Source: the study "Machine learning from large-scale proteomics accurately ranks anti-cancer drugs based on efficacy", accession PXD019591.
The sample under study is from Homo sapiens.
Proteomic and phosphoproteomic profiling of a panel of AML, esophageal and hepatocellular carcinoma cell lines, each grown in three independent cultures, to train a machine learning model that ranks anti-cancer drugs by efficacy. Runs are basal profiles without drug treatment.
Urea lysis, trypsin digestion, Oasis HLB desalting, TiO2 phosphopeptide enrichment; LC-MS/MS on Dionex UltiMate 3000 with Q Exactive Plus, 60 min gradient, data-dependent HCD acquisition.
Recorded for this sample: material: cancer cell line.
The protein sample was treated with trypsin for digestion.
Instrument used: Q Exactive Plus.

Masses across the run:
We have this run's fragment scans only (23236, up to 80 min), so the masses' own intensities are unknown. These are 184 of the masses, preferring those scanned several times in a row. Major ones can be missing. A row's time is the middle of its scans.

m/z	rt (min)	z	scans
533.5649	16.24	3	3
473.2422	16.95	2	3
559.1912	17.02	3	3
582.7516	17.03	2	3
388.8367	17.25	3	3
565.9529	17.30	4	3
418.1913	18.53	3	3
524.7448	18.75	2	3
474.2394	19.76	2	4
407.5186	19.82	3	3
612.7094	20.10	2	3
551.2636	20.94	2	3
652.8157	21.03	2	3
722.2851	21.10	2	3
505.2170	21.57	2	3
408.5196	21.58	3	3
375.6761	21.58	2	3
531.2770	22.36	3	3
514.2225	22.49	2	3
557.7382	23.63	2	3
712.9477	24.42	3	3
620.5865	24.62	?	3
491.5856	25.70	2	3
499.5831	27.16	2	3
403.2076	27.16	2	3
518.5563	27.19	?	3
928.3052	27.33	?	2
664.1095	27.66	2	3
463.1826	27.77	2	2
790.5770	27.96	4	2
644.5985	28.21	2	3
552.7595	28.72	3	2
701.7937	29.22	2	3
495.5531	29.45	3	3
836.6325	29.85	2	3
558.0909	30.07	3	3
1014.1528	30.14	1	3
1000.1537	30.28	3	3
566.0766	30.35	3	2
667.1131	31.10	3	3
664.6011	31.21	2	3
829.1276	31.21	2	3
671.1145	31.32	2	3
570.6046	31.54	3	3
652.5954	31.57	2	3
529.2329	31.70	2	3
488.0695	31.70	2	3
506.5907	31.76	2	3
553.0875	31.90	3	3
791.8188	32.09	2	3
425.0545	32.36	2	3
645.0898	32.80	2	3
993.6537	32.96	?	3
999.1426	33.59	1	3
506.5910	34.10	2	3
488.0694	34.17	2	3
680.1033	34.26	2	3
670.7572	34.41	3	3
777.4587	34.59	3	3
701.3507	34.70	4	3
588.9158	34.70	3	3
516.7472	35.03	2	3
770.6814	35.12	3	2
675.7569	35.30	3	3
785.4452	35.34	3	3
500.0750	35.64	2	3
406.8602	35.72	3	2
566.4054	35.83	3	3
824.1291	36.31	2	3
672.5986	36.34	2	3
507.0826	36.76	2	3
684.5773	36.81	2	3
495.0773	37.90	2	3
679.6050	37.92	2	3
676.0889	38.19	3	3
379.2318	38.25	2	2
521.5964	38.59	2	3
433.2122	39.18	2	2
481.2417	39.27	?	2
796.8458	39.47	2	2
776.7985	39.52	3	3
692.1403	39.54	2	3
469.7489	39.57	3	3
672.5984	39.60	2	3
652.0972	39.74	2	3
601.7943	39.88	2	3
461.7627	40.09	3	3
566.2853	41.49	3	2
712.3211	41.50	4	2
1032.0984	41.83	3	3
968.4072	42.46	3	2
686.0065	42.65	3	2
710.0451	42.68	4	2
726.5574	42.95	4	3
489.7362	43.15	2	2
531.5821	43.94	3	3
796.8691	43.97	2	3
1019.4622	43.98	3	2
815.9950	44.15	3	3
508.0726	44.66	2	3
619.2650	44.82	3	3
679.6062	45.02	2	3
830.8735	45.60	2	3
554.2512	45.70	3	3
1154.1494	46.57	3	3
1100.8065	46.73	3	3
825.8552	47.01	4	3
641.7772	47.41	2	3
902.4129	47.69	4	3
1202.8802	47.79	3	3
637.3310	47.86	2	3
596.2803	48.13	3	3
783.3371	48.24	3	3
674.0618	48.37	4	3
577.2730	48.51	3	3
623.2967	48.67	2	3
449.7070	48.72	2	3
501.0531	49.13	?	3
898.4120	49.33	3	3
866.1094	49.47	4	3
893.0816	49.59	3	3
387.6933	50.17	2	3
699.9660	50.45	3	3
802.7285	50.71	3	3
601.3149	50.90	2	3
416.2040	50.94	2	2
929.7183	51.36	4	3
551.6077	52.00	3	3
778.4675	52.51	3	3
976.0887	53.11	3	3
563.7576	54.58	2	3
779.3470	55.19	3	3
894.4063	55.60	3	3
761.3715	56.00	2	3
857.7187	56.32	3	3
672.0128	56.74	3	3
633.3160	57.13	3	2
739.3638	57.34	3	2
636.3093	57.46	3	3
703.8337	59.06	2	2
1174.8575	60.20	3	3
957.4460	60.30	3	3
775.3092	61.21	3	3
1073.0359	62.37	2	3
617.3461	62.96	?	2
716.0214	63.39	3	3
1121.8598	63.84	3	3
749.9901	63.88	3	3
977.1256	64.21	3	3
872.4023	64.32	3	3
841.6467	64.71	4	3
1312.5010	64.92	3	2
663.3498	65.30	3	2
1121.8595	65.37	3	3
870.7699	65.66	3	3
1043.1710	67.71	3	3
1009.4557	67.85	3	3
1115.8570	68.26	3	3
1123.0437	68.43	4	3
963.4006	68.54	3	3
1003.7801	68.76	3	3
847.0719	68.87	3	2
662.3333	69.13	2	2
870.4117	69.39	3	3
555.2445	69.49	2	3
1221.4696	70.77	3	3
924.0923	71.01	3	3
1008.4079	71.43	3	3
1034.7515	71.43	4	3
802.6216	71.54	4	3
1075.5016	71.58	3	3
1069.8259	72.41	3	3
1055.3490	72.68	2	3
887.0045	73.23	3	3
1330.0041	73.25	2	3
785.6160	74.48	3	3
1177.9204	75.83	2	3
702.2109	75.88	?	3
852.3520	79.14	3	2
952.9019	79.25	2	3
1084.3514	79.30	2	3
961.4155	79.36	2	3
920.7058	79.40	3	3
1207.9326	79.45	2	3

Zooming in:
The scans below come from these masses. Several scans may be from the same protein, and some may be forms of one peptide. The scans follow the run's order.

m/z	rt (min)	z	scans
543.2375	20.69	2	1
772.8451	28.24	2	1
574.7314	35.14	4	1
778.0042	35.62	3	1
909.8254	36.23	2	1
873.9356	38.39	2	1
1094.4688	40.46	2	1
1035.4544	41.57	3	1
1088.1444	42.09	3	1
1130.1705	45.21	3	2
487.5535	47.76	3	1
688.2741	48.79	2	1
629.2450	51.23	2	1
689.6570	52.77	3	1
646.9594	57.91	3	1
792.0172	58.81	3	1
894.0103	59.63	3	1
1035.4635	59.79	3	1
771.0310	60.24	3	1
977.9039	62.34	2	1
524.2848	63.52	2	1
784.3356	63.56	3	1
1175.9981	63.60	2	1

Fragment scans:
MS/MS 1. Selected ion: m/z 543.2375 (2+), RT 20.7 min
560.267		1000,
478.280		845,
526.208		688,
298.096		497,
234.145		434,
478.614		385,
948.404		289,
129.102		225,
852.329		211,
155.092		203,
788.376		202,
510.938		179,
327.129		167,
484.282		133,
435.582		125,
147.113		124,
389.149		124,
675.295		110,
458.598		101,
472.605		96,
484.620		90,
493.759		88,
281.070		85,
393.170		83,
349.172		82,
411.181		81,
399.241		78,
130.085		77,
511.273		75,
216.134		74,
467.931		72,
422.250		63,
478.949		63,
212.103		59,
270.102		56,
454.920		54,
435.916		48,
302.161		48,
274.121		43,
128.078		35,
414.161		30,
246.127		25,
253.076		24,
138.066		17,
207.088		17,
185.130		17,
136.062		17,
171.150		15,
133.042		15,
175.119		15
Annotated peaks: 560.267: y5, 526.208: b4, 298.096: b2, 234.145: y2, 948.404: y8, 129.102: y1-H2O, 852.329: b7, 788.376: y7, 327.129: DPN internal, 147.113: y1, 389.149: C(+57.02)ID internal, 675.295: y6, 393.170: b3-H2O, 349.172: y3, 411.181: b3, 130.085: y1-NH3, 216.134: y2-H2O, 212.103: PN internal, 270.102: a2, 274.121: C(+57.02)I internal, 414.161: PNDS internal, 246.127: C(+57.02)I-CO internal, 133.042: immonium C(cam)
Peptide call: HC(+57.02)IDPNDSK 99%
Source protein: Prostaglandin E synthase 3 (PTGES3, Q15185)

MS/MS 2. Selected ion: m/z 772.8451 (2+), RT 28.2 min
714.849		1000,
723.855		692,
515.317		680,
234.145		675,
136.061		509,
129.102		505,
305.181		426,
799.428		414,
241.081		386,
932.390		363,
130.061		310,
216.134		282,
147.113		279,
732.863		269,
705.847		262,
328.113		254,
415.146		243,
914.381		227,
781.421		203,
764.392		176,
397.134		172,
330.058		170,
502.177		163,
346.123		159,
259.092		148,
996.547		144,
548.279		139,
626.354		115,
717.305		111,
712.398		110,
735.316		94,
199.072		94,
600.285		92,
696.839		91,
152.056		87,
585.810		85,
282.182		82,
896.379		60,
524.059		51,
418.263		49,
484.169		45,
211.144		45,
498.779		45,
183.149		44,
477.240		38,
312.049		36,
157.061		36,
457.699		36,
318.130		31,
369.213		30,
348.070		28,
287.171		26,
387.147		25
Annotated peaks: 723.855: precursor-H3PO4++, 515.317: y5, 234.145: y2, 129.102: y1-H2O, 305.181: y3, 799.428: y8-H3PO4, 241.081: b2-H2O, 932.390: b9-H3PO4, 216.134: y2-H2O, 147.113: y1, 328.113: b3-H2O, 415.146: b4-H2O, 502.177: b5-H2O, 346.123: b3, 259.092: b2, 626.354: y6-NH3, 717.305: b7-H2O, 712.398: y7-H3PO4, 735.316: b7, 600.285: y11++, 282.182: PLA internal, 418.263: y4, 211.144: PL internal, 183.149: PL-CO internal, 318.130: a3, 369.213: PLAS internal, 287.171: y3-H2O
Peptide call: (+42.01)-SESSSKSS(+79.97)QPLASK 98%
Source protein: High mobility group protein HMG-I/HMG-Y (HMGA1, P17096)

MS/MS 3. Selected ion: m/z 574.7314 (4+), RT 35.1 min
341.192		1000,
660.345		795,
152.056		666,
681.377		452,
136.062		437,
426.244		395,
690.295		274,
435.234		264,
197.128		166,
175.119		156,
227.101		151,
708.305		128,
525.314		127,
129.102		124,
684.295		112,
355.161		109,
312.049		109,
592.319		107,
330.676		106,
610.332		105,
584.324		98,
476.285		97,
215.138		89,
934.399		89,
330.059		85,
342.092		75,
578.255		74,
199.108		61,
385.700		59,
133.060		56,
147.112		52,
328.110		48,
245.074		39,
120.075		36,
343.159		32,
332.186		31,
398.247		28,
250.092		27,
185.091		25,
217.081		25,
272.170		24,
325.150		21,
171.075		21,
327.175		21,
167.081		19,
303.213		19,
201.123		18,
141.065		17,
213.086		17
Annotated peaks: 341.192: y6++, 681.377: y6, 175.119: y1, 684.295: y12-H3PO4++, 584.324: y5, 215.138: a2, 578.255: y10++, 328.110: DDP internal, 332.186: y6-H2O++, 303.213: y2
Peptide call: ELDQDMVT(+79.97)EDEDDPGSHKR 90%
Source protein: Bromodomain adjacent to zinc finger domain protein 1A (BAZ1A, Q9NRL2)

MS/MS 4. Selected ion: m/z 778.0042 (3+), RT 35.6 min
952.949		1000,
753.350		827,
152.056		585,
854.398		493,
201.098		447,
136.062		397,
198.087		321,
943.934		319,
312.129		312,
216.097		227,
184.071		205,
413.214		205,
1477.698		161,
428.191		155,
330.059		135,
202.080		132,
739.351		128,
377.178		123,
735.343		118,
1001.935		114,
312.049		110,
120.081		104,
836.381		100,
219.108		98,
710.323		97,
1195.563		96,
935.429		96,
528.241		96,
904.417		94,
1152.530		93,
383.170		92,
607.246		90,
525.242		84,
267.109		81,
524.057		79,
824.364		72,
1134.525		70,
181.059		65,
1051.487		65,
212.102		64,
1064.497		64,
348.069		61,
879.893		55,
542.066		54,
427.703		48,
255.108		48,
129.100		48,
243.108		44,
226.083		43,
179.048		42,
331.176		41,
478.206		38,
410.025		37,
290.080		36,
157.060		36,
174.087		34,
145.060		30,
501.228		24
Annotated peaks: 952.949: y18-H3PO4++, 753.350: y6, 854.398: y7, 198.087: SQ-H2O internal, 312.129: b4-H2O, 216.097: SQ internal, 184.071: b3-H2O, 413.214: y3, 1477.698: y13, 202.080: b3, 739.351: y13++, 377.178: y6++, 735.343: y6-H2O, 1001.935: y18++, 120.081: immonium F, 836.381: y7-H2O, 1195.563: y10, 528.241: y4, 904.417: y17-H3PO4++, 607.246: PQDHE internal, 525.242: PGQNQ internal, 267.109: HE internal, 212.102: PGG internal, 1064.497: y9-NH3, 427.703: y7++, 129.100: y1-H2O, 243.108: QN internal, 478.206: PQDH internal, 174.087: a3, 145.060: GS internal
Peptide call: GGSQPGGFS(+79.97)PGQNQVTPQDHEK 90%
Source protein: Cleavage stimulation factor subunit 2 (CSTF2, P33240)

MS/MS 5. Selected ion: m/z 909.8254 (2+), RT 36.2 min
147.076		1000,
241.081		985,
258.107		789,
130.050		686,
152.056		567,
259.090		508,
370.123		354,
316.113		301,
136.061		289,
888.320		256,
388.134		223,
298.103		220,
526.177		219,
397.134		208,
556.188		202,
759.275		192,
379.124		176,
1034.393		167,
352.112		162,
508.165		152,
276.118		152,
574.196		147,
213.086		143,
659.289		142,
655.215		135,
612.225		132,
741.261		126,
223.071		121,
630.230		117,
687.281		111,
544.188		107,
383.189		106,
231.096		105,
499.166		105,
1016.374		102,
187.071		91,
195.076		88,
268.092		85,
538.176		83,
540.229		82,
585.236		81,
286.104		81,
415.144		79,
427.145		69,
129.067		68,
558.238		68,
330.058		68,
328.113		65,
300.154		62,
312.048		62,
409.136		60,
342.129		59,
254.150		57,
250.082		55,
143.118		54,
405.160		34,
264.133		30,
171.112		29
Annotated peaks: 147.076: y1, 241.081: b2-H2O, 258.107: y2-H2O, 130.050: y1-NH3, 259.090: b2, 370.123: b3-H2O, 316.113: EEG internal, 388.134: b3, 298.103: EEG-H2O internal, 556.188: b5-H2O, 1034.393: y9-H3PO4, 276.118: y2, 574.196: b5, 659.289: a6, 687.281: b6, 231.096: a2, 499.166: b4-H2O, 187.071: EG internal, 129.067: y1-H2O, 300.154: EGI internal, 143.118: GI-CO internal, 405.160: y3, 171.112: GI internal
Peptide call: EEEEGISQES(+79.97)SEEEQ 60%; alternatively EEEEGISQESS(+79.97)EEEQ 30%
The site of the modification is ambiguous.
Source protein: High mobility group protein HMG-I/HMG-Y (HMGA1, P17096)

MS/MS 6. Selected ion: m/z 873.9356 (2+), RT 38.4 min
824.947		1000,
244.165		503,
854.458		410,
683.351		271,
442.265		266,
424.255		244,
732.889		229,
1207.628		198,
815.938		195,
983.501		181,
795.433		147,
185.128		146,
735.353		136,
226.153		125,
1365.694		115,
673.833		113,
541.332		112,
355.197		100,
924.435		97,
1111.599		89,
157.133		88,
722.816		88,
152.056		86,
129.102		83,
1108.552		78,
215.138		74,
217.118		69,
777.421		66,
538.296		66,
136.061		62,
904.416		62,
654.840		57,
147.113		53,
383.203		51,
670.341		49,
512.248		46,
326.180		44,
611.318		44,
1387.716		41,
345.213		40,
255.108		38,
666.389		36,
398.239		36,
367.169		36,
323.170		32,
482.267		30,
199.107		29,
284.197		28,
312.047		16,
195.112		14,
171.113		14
Annotated peaks: 824.947: precursor-H3PO4++, 244.165: y2, 854.458: y8, 683.351: y13-H3PO4++, 442.265: y4, 424.255: y4-H2O, 732.889: y14-H3PO4++, 1207.628: b12-H3PO4, 983.501: y9, 795.433: b8-H3PO4, 185.128: b2, 226.153: y2-H2O, 1365.694: y13-H3PO4, 541.332: y5, 355.197: KEP internal, 1111.599: y10, 157.133: a2, 129.102: y1-H2O, 1108.552: b11-H3PO4, 538.296: b6-H3PO4, 654.840: y12-H3PO4++, 147.113: y1, 345.213: y3, 666.389: b7-H3PO4, 199.107: PT internal, 284.197: b3, 171.113: PT-CO internal
Peptide call: ALVGS(+79.97)QKEPSEVPTPK 99%
Source protein: High mobility group protein HMG-I/HMG-Y (HMGA1, P17096)

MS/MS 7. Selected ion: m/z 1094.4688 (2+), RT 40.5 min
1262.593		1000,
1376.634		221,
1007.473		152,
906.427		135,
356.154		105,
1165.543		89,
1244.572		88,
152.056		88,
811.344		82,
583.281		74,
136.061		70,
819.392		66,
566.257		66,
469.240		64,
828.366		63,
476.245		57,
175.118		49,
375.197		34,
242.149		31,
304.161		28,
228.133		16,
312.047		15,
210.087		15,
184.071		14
Annotated peaks: 1262.593: y13, 1376.634: y14, 1007.473: y10, 906.427: y9, 356.154: b4-H3PO4, 1165.543: y12, 1244.572: y13-H2O, 819.392: y8, 469.240: b5-H3PO4, 828.366: b8-H3PO4, 476.245: y4, 175.118: y1, 375.197: y3, 242.149: QL internal, 304.161: y2, 228.133: LN internal
Peptide call: S(+79.97)TGQLNMNPGTTSGNTATAER 55%; alternatively ST(+79.97)GQLNMNPGTTSGNTATAER 40%
The site of the modification is ambiguous.
Source protein: Protein furry homolog (FRY, Q5TBA9)

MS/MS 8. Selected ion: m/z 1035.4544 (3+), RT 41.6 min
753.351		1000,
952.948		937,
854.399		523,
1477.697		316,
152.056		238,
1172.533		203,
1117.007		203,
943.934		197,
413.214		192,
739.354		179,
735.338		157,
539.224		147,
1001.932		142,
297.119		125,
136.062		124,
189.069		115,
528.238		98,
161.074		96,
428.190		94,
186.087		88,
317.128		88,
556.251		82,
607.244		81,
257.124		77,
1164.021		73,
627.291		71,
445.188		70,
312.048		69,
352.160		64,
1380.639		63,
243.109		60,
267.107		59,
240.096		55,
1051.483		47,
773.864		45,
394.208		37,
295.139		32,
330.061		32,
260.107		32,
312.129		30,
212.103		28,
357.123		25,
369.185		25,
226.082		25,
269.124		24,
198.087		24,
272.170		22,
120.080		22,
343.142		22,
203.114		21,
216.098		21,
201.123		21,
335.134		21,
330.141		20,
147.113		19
Relative to scan 4, the neutral mass is about 772.35 Da heavier. Shared peaks include scan 4's y3, y4, y6, y7, y13, y13++ and y18++.
Annotated peaks: 753.351: y6, 952.948: y18-H3PO4++, 854.399: y7, 1477.697: y13, 413.214: y3, 739.354: y13++, 735.338: y6-H2O, 1001.932: y18++, 189.069: b2, 528.238: y4, 161.074: a2, 428.190: GQNQ internal, 186.087: QG internal, 317.128: b3, 607.244: PQDHE internal, 257.124: QGA internal, 627.291: b7-H2O, 445.188: b5, 1380.639: y12, 243.109: QN internal, 267.107: HE internal, 773.864: y14-H3PO4++, 260.107: MQ internal, 212.103: PGG internal, 357.123: b4-NH3, 198.087: SQ-H2O internal, 120.080: immonium F, 216.098: SQ internal, 201.123: SI internal, 330.141: QGGS internal, 147.113: y1
Peptide call: GMQGASIQGGSQPGGFS(+79.97)PGQNQVTPQDHEK 90%
Source protein: Cleavage stimulation factor subunit 2 (CSTF2, P33240)

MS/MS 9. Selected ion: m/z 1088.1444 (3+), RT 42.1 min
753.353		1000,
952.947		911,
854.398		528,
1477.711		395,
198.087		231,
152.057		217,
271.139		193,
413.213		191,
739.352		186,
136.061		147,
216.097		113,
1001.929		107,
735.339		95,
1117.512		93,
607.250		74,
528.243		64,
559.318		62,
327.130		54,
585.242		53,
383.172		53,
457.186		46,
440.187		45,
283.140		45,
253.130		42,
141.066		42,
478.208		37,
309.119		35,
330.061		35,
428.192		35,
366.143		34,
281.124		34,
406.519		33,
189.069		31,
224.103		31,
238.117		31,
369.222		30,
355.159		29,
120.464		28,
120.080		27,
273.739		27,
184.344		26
Relative to scan 8, the neutral mass is about 158.07 Da heavier. Shared peaks include scan 8's y3, y4, y6, y7, y13, y13++ and y18++.
Annotated peaks: 753.353: y6, 952.947: y18-H3PO4++, 854.398: y7, 1477.711: y13, 198.087: b3-H2O, 413.213: y3, 739.352: y13++, 216.097: b3, 1001.929: y18++, 735.339: y6-H2O, 1117.512: y22-H3PO4++, 607.250: PQDHE internal, 528.243: y4, 585.242: b7-H2O, 457.186: b5-H2O, 283.140: QPG internal, 141.066: b2-H2O, 189.069: GM internal, 120.080: immonium F
Peptide call: GTGMQGASIQGGSQPGGFS(+79.97)PGQNQVTPQDHEK 90%
Source protein: Cleavage stimulation factor subunit 2 (CSTF2, P33240)

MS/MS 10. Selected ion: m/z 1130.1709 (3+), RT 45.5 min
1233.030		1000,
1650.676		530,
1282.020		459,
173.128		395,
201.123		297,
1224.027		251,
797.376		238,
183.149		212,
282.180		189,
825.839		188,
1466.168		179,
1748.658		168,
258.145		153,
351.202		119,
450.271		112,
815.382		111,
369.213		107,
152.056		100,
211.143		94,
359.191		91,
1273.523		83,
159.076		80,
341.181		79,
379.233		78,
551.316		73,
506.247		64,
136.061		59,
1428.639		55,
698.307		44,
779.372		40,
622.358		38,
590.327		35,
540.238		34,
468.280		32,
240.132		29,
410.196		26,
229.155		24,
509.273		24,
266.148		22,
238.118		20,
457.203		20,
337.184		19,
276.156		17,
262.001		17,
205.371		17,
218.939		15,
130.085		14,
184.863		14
Annotated peaks: 1233.030: y24-H3PO4++, 1650.676: y15-H3PO4, 1282.020: y24++, 173.128: a2, 201.123: b2, 183.149: PI-CO internal, 282.180: PIA internal, 825.839: y15-H3PO4++, 1748.658: y15, 258.145: b3, 369.213: GTPI internal, 211.143: PI internal, 359.191: b4, 159.076: GT internal, 341.181: b4-H2O, 551.316: b6-H2O, 506.247: y4, 622.358: b7-H2O, 468.280: PIASV internal, 240.132: b3-H2O, 457.203: PGSTN internal, 276.156: y2, 130.085: y1-NH3
Peptide call: TVGTPIASVPGSTNTGTVPGSEKDSDS(+79.97)METEEK 30%; alternatively TVGTPIASVPGSTNTGTVPGSEKDS(+79.97)DSMETEEK 20%; alternatively TVGTPIASVPGSTNTGTVPGS(+79.97)EKDSDSMETEEK 5%
The site of the modification is ambiguous.
Source protein: 26S proteasome non-ATPase regulatory subunit 1 (PSMD1, Q99460), if the peptide is right

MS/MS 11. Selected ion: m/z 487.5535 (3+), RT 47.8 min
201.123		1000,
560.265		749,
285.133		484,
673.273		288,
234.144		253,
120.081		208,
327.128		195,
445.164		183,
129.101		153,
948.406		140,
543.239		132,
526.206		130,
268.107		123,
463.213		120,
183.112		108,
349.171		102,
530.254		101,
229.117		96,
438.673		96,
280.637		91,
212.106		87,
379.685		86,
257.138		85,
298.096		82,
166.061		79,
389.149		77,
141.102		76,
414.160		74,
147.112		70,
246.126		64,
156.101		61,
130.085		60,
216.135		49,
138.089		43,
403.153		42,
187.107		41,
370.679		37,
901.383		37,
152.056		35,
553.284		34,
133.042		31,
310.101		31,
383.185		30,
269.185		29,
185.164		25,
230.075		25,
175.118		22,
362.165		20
Compared with scan 1, the neutral mass is about 375.18 Da heavier. Recurring here: that scan's y1, y2, y3, y5 and y8. Moved by the same mass: scan 1's b2 to 673.273 (b5 here), b4 to 901.383 (b7 here).
Annotated peaks: 201.123: a2, 560.265: y5, 285.133: FH internal, 673.273: b5, 234.144: y2, 120.081: immonium F, 327.128: DPN internal, 445.164: FHC(+57.02) internal, 129.101: y1-H2O, 948.406: y8, 543.239: y9++, 526.206: HC(+57.02)ID internal, 463.213: y4, 349.171: y3, 229.117: b2, 280.637: y5++, 257.138: FH-CO internal, 298.096: HC(+57.02) internal, 389.149: C(+57.02)ID internal, 414.160: PNDS internal, 147.112: y1, 130.085: y1-NH3, 216.135: y2-H2O, 901.383: b7, 133.042: immonium C(cam), 230.075: ND internal
Peptide call: DLFHC(+57.02)IDPNDSK 99%
Source protein: Prostaglandin E synthase 3 (PTGES3, Q15185)

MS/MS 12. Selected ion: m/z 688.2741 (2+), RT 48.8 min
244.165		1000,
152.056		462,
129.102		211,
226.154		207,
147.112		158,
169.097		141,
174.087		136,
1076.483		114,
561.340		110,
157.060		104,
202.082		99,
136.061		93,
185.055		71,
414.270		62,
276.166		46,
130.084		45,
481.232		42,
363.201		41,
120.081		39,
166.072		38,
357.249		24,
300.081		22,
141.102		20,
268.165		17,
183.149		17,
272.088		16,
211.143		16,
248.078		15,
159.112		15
Annotated peaks: 244.165: y2, 129.102: y1-H2O, 226.154: y2-H2O, 147.112: y1, 174.087: a2, 1076.483: y10-H3PO4, 561.340: y5, 202.082: b2, 185.055: b2-NH3, 414.270: y4, 130.084: y1-NH3, 481.232: y9-H3PO4++, 120.081: immonium F, 357.249: y3, 300.081: b3-NH3, 268.165: GIP internal, 183.149: IP-CO internal, 211.143: IP internal
Peptide call: NSDS(+79.97)DSEFGIPK 55%; alternatively NSDSDS(+79.97)EFGIPK 45%
The site of the modification is ambiguous.
Source protein: DNA topoisomerase 2-beta (TOP2B, Q02880)

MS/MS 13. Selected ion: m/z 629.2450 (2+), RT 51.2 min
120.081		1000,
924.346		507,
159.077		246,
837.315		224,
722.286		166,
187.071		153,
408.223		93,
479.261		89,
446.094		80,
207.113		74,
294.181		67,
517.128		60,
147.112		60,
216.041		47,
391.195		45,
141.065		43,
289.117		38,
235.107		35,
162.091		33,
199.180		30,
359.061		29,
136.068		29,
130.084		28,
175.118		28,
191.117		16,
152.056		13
Annotated peaks: 120.081: immonium F, 924.346: y7, 159.077: a2, 837.315: y6, 722.286: y5, 187.071: b2, 408.223: y3, 479.261: y4, 446.094: SDY(+79.97) internal, 207.113: FS-CO internal, 294.181: y2, 517.128: SDY(+79.97)A internal, 147.112: y1, 216.041: immonium Y(ph), 391.195: y3-NH3, 235.107: FS internal, 359.061: DY(+79.97) internal, 130.084: y1-NH3
Peptide call: DAFSDY(+79.97)ANFK 99%
Source protein: Receptor-type tyrosine-protein phosphatase alpha (PTPRA, P18433)

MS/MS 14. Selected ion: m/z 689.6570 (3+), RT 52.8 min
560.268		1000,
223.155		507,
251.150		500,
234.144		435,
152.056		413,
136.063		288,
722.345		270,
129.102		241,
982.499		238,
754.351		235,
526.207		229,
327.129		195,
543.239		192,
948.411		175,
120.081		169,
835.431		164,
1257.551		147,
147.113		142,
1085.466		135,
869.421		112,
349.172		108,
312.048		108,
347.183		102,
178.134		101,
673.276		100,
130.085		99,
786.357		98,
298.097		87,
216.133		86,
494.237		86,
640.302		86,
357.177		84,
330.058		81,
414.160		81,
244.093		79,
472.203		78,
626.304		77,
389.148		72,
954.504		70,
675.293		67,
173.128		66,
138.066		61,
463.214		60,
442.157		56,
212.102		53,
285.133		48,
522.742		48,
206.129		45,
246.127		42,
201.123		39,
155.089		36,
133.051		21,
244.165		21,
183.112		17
Relative to scan 11, the neutral mass is about 606.31 Da heavier. Recurring here: that scan's y1, y2, y3, y4, y5, y8 and y9++. Shifted by that mass: that scan's b2 to 835.431 (b7 here).
Annotated peaks: 560.268: y5, 223.155: a2, 251.150: b2, 234.144: y2, 722.345: b6, 129.102: y1-H2O, 982.499: b8, 754.351: b12++, 526.207: HC(+57.02)ID internal, 327.129: DPN internal, 543.239: y9++, 948.411: y8, 120.081: immonium F, 835.431: b7, 147.113: y1, 1085.466: y9, 349.172: y3, 347.183: b3-H2O, 130.085: y1-NH3, 298.097: HC(+57.02) internal, 216.133: y2-H2O, 494.237: b4, 640.302: b10++, 357.177: LNE internal, 414.160: PNDS internal, 244.093: NE internal, 472.203: NEID internal, 389.148: C(+57.02)ID internal, 954.504: a8, 675.293: y6, 463.214: y4, 442.157: DPND internal, 212.102: PN internal, 285.133: FH internal
Peptide call: HLNEIDLFHC(+57.02)IDPNDSK 99%
Source protein: Prostaglandin E synthase 3 (PTGES3, Q15185)

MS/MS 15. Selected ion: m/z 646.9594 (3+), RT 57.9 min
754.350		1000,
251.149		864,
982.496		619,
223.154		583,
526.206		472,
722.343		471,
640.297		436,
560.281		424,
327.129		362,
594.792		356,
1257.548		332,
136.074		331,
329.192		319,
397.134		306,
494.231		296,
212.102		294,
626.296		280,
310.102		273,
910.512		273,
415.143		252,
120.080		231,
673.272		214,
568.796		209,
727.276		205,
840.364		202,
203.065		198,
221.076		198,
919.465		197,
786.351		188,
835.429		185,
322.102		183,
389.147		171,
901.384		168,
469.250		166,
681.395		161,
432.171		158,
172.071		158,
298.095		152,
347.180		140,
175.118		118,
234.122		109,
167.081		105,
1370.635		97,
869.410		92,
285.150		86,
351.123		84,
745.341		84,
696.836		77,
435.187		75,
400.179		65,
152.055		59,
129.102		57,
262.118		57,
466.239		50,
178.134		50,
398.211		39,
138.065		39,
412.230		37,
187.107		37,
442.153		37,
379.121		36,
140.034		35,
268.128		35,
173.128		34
Compared with scan 14, this peptide measures about 128.09 Da lighter. Recurring here: that scan's b2, b4, b6, b7, b8, b10++ and b12++. Moved by the same mass: scan 14's y3 to 221.076 (y2 here), y5 to 432.171 (y4 here).
Annotated peaks: 754.350: b12++, 251.149: b2, 982.496: b8, 223.154: a2, 526.206: HC(+57.02)ID internal, 722.343: b6, 640.297: b10++, 560.281: b9++, 327.129: DPN internal, 494.231: b4, 212.102: PN internal, 415.143: y4-NH3, 120.080: immonium F, 203.065: y2-H2O, 221.076: y2, 835.429: b7, 389.147: C(+57.02)ID internal, 432.171: y4, 298.095: HC(+57.02) internal, 347.180: b3-H2O, 745.341: b12-H2O++, 696.836: b11++, 466.239: a4, 442.153: DPND internal
Peptide call: HLNEIDLFHC(+57.02)IDPNDS 99%
Source protein: Prostaglandin E synthase 3 (PTGES3, Q15185)

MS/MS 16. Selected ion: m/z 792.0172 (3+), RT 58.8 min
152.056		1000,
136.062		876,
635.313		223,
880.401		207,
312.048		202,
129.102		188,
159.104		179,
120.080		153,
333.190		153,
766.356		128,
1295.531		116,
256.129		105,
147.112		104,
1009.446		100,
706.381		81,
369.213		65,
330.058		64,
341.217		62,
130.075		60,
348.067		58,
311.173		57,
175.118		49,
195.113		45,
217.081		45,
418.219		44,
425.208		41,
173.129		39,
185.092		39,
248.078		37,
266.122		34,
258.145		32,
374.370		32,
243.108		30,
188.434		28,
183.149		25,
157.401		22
Annotated peaks: 635.313: y5, 880.401: y7, 129.102: y1-H2O, 333.190: y2, 766.356: y6, 1295.531: y11, 256.129: b3-H3PO4, 147.112: y1, 1009.446: y8, 369.213: b4-H3PO4, 258.145: TGV internal
Peptide call: SVS(+79.97)IQNITGVGNDENMSNTWK 35%; alternatively S(+79.97)VSIQNITGVGNDENMSNTWK 30%; alternatively SVSIQNIT(+79.97)GVGNDENMSNTWK 25%
The site of the modification is ambiguous.
Source protein: A-kinase anchor protein 13 (AKAP13, Q12802)

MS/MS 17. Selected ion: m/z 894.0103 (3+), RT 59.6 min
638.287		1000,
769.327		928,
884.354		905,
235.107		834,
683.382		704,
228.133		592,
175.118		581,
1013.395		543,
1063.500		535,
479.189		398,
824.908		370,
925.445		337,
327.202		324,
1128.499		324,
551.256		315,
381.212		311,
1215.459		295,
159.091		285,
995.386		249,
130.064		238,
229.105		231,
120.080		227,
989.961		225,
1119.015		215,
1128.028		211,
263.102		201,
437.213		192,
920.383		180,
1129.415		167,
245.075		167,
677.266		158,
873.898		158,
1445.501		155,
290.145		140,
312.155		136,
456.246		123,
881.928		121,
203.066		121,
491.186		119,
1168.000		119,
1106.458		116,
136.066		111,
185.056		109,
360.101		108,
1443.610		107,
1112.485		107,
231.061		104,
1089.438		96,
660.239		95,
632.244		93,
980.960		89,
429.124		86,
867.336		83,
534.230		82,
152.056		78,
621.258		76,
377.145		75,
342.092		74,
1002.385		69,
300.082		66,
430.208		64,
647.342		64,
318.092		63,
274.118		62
Annotated peaks: 638.287: y5, 769.327: y6, 884.354: y7, 235.107: a2, 175.118: y1, 1013.395: y8, 551.256: y4, 1215.459: y10, 159.091: immonium W, 995.386: y8-H2O, 120.080: immonium F, 263.102: b2, 437.213: y3, 920.383: b7, 245.075: ED internal, 677.266: b5, 1445.501: y12, 290.145: y2, 203.066: DS internal, 491.186: b4, 1106.458: b8, 185.056: DS-H2O internal, 360.101: EDD internal, 231.061: DD internal, 1089.438: b8-NH3, 660.239: b5-NH3, 867.336: y7-NH3, 534.230: y4-NH3, 621.258: y5-NH3, 377.145: b3, 342.092: EDD-H2O internal, 1002.385: y16++, 300.082: DDS-H2O internal, 430.208: WKD internal, 318.092: DDS internal
Peptide call: DFNNWKDWEDDSDEDMSNFDR 99%
Source protein: Prostaglandin E synthase 3 (PTGES3, Q15185)

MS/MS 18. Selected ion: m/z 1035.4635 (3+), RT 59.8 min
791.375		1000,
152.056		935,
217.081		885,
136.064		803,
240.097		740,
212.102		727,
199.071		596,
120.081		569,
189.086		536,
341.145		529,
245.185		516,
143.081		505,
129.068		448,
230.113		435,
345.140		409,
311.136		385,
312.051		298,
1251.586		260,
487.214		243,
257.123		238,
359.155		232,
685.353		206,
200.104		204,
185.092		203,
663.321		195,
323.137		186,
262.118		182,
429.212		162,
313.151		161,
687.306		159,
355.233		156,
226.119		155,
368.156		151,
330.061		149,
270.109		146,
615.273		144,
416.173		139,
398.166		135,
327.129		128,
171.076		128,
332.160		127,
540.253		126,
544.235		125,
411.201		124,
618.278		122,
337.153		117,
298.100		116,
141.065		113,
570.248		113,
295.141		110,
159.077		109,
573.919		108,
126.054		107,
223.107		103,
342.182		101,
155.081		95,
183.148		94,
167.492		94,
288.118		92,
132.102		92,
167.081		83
Annotated peaks: 212.102: b3-H2O, 120.081: immonium F, 341.145: b4-H2O, 245.185: y2, 143.081: b2, 230.113: b3, 345.140: SEQ internal, 487.214: b5, 359.155: b4, 685.353: PKDESK internal, 429.212: PPFS internal, 687.306: y5, 355.233: y3-H2O, 270.109: ASE-H2O internal, 615.273: b6, 416.173: ASEQ internal, 327.129: SEQ-H2O internal, 332.160: PFS internal, 342.182: PPF internal, 288.118: ASE internal, 132.102: y1
Peptide call: AASEQQADTSGGDSPKDESKPPFSY(+79.97)AQLI 35%; alternatively AASEQQADTSGGDS(+79.97)PKDESKPPFSYAQLI 30%; alternatively AASEQQADTSGGDSPKDESKPPFS(+79.97)YAQLI 5%; alternatively AASEQQADTSGGDSPKDES(+79.97)KPPFSYAQLI 5%
The site of the modification is ambiguous.
Source protein: Forkhead box protein K1 (FOXK1, P85037), if the peptide is right

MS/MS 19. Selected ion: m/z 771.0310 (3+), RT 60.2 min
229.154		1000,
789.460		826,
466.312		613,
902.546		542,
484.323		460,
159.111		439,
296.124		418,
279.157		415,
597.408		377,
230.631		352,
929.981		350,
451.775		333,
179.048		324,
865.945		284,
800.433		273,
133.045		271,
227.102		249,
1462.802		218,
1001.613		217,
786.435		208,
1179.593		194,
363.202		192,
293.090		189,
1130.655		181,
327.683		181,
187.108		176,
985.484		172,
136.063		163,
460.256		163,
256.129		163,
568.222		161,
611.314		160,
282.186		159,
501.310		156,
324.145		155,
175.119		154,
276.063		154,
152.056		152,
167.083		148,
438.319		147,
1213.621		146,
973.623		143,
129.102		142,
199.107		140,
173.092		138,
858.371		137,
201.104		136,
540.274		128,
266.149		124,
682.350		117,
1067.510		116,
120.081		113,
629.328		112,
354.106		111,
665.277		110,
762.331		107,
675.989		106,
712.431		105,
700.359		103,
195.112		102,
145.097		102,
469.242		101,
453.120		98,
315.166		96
Annotated peaks: 789.460: b7, 466.312: b4, 902.546: b8, 929.981: b16++, 451.775: b8++, 179.048: y1, 800.433: b14++, 1462.802: b13, 1001.613: b9, 293.090: y2, 1130.655: b10, 282.186: b5++, 501.310: b9++, 276.063: y2-NH3, 438.319: a4, 973.623: a9, 120.081: b2-NH3++, 453.120: y3
Peptide call: RVPLPPELVEQFGHMQC(+57.02)NC(+57.02) 99%
Source protein: Nuclear pore complex protein Nup155 (NUP155, O75694)

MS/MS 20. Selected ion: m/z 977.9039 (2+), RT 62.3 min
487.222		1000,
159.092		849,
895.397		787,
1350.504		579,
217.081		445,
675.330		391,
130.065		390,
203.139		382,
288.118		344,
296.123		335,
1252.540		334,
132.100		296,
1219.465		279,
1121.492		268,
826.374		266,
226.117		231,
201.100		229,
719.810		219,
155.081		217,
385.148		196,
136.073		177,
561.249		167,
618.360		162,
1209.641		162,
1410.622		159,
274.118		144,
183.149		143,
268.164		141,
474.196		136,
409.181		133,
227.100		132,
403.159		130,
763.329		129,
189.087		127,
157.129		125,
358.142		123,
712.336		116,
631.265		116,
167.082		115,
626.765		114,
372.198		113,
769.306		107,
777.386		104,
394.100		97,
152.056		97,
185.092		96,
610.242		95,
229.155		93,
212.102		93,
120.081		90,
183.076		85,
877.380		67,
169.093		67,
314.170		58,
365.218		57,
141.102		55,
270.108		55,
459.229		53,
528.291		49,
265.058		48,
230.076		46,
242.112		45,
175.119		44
Annotated peaks: 487.222: b4, 159.092: immonium W, 895.397: b9-H3PO4, 1350.504: b12, 217.081: SE internal, 203.139: y2, 288.118: SEA internal, 1252.540: b12-H3PO4, 132.100: y1, 1219.465: b11, 1121.492: b11-H3PO4, 826.374: b8, 226.117: PGA internal, 719.810: b13-H3PO4++, 155.081: PG internal, 385.148: WSE-H2O internal, 561.249: b11-H3PO4++, 274.118: WS internal, 474.196: WSEA internal, 227.100: PE internal, 403.159: WSE internal, 763.329: b14-H3PO4++, 189.087: SE-CO internal, 358.142: PEM internal, 712.336: b7, 626.765: b12-H3PO4++, 372.198: NTR internal, 394.100: S(+79.97)PE internal, 610.242: b11++, 314.170: y3-H2O, 270.108: SEA-H2O internal, 459.229: a4, 265.058: S(+79.97)P internal, 230.076: b2
Peptide call: DNTRPGANS(+79.97)PEMWSEAI 99%
Source protein: ATP-dependent RNA helicase DDX1 (DDX1, Q92499)

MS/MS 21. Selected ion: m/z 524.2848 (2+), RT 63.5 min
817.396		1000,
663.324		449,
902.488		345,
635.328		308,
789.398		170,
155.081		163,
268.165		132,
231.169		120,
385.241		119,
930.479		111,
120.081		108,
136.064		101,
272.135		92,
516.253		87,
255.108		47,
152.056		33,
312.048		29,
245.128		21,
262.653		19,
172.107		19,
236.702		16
Annotated peaks: 817.396: b7, 663.324: b5, 902.488: a8, 635.328: a5, 789.398: a7, 155.081: PG internal, 268.165: PGL internal, 231.169: y2, 385.241: y4, 930.479: b8, 120.081: immonium F, 272.135: b2, 516.253: b4, 255.108: b2-NH3, 245.128: PF internal
Peptide call: DRPFFPGLV 99%
Source protein: Nucleoside diphosphate kinase B (NME2, P22392) (or a close relative)

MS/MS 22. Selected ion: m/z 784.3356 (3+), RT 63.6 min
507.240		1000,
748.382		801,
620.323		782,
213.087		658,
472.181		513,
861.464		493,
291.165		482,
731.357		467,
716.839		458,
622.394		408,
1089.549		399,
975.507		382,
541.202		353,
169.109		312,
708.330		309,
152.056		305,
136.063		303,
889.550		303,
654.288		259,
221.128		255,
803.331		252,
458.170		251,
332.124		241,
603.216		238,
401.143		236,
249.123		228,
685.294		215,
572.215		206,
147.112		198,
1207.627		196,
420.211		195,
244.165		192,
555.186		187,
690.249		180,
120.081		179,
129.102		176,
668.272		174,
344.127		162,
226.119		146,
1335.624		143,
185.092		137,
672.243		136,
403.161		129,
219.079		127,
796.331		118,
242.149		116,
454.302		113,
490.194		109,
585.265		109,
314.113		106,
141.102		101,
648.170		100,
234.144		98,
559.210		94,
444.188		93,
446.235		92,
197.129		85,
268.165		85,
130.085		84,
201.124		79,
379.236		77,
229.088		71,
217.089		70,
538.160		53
Annotated peaks: 507.240: y5, 748.382: y7, 620.323: y6, 213.087: PD internal, 861.464: y8, 291.165: y3, 731.357: y7-NH3, 716.839: y13++, 1089.549: y10, 975.507: y9, 708.330: y13-NH3++, 458.170: PDMN internal, 685.294: PDMNNL internal, 572.215: PDMNN internal, 147.112: y1, 420.211: y4, 120.081: immonium F, 129.102: y1-H2O, 344.127: PDM internal, 1335.624: y12, 185.092: PD-CO internal, 219.079: b2, 242.149: LQ internal, 648.170: b5, 234.144: y2, 130.085: y1-NH3, 201.124: SL internal
Peptide call: MSS(+79.97)FDASLPDMNNLQISEGSK 70%; alternatively MSSFDAS(+79.97)LPDMNNLQISEGSK 25%; alternatively MS(+79.97)SFDASLPDMNNLQISEGSK 5%
The site of the modification is ambiguous.
Source protein: Protein furry homolog (FRY, Q5TBA9)

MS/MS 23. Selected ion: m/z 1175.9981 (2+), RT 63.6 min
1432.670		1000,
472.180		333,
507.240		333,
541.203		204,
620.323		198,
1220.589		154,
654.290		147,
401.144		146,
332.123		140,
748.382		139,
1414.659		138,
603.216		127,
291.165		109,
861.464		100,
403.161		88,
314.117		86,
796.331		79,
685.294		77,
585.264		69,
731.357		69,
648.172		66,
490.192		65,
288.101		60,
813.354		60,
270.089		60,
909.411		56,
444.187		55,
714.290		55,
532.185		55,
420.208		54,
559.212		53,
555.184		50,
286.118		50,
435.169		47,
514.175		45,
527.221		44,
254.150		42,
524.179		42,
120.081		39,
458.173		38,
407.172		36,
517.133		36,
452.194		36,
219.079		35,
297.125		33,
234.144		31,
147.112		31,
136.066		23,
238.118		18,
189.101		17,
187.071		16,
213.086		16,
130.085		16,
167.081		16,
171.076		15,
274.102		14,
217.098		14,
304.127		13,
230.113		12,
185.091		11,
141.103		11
Annotated peaks: 1432.670: y13, 507.240: y5, 620.323: y6, 1220.589: y11, 748.382: y7, 1414.659: y13-H2O, 291.165: y3, 861.464: y8, 685.294: PDMNNL internal, 731.357: y7-NH3, 648.172: b5, 288.101: b3-H3PO4, 420.208: y4, 435.169: b4-H3PO4, 120.081: immonium F, 517.133: SS(+79.97)FD internal, 219.079: b2, 234.144: y2, 147.112: y1, 187.071: DA internal, 213.086: PD internal, 130.085: y1-NH3, 274.102: DAS internal, 185.091: PD-CO internal
Peptide call: MSS(+79.97)FDASLPDMNNLQISEGSK 85%; alternatively MS(+79.97)SFDASLPDMNNLQISEGSK 5%; alternatively MSSFDAS(+79.97)LPDMNNLQISEGSK 5%
The site of the modification is ambiguous.
Source protein: Protein furry homolog (FRY, Q5TBA9)

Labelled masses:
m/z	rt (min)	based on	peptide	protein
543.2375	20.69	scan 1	HC(+57.02)IDPNDSK	PTGES3
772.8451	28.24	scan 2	(+42.01)-SESSSKSS(+79.97)QPLASK	HMGA1
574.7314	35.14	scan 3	ELDQDMVT(+79.97)EDEDDPGSHKR	BAZ1A
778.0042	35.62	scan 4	GGSQPGGFS(+79.97)PGQNQVTPQDHEK	CSTF2
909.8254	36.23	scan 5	EEEEGISQES(+79.97)SEEEQ (site uncertain)	HMGA1
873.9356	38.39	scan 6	ALVGS(+79.97)QKEPSEVPTPK	HMGA1
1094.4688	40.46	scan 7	S(+79.97)TGQLNMNPGTTSGNTATAER (site uncertain)	FRY
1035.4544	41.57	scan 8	GMQGASIQGGSQPGGFS(+79.97)PGQNQVTPQDHEK	CSTF2
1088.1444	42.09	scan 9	GTGMQGASIQGGSQPGGFS(+79.97)PGQNQVTPQDHEK	CSTF2
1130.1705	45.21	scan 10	TVGTPIASVPGSTNTGTVPGSEKDSDS(+79.97)METEEK (only a guess)	PSMD1, if the peptide is right
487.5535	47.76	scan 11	DLFHC(+57.02)IDPNDSK	PTGES3
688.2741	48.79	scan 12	NSDS(+79.97)DSEFGIPK (site uncertain)	TOP2B
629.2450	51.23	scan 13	DAFSDY(+79.97)ANFK	PTPRA
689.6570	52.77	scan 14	HLNEIDLFHC(+57.02)IDPNDSK	PTGES3
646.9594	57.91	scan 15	HLNEIDLFHC(+57.02)IDPNDS	PTGES3
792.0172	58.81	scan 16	SVS(+79.97)IQNITGVGNDENMSNTWK (site uncertain)	AKAP13
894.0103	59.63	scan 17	DFNNWKDWEDDSDEDMSNFDR	PTGES3
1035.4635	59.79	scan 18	AASEQQADTSGGDSPKDESKPPFSY(+79.97)AQLI (only a guess)	FOXK1, if the peptide is right
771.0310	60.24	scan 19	RVPLPPELVEQFGHMQC(+57.02)NC(+57.02)	NUP155
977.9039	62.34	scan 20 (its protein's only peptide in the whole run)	DNTRPGANS(+79.97)PEMWSEAI	DDX1 (rests on one peptide)
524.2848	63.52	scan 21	DRPFFPGLV	NME2 (or a close relative)
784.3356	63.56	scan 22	MSS(+79.97)FDASLPDMNNLQISEGSK (site uncertain)	FRY
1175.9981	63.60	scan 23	MSS(+79.97)FDASLPDMNNLQISEGSK (site uncertain)	FRY

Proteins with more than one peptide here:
- Scans 1, 11, 14, 15 and 17: 5 peptides of Prostaglandin E synthase 3 (PTGES3, Q15185). These scans cover residues 49-65 and 102-122 of its 160 residues.
- Scans 2, 5 and 6: 3 peptides of High mobility group protein HMG-I/HMG-Y (HMGA1, P17096). These scans cover residues 2-15, 40-55 and 93-107 of its 107 residues.
- Scans 4, 8 and 9: 3 peptides of Cleavage stimulation factor subunit 2 (CSTF2, P33240). These scans cover residues 506-537 of its 577 residues.
- Scans 7, 22 and 23: 2 peptides of Protein furry homolog (FRY, Q5TBA9). These scans cover residues 1955-1975 and 2573-2593 of its 3013 residues.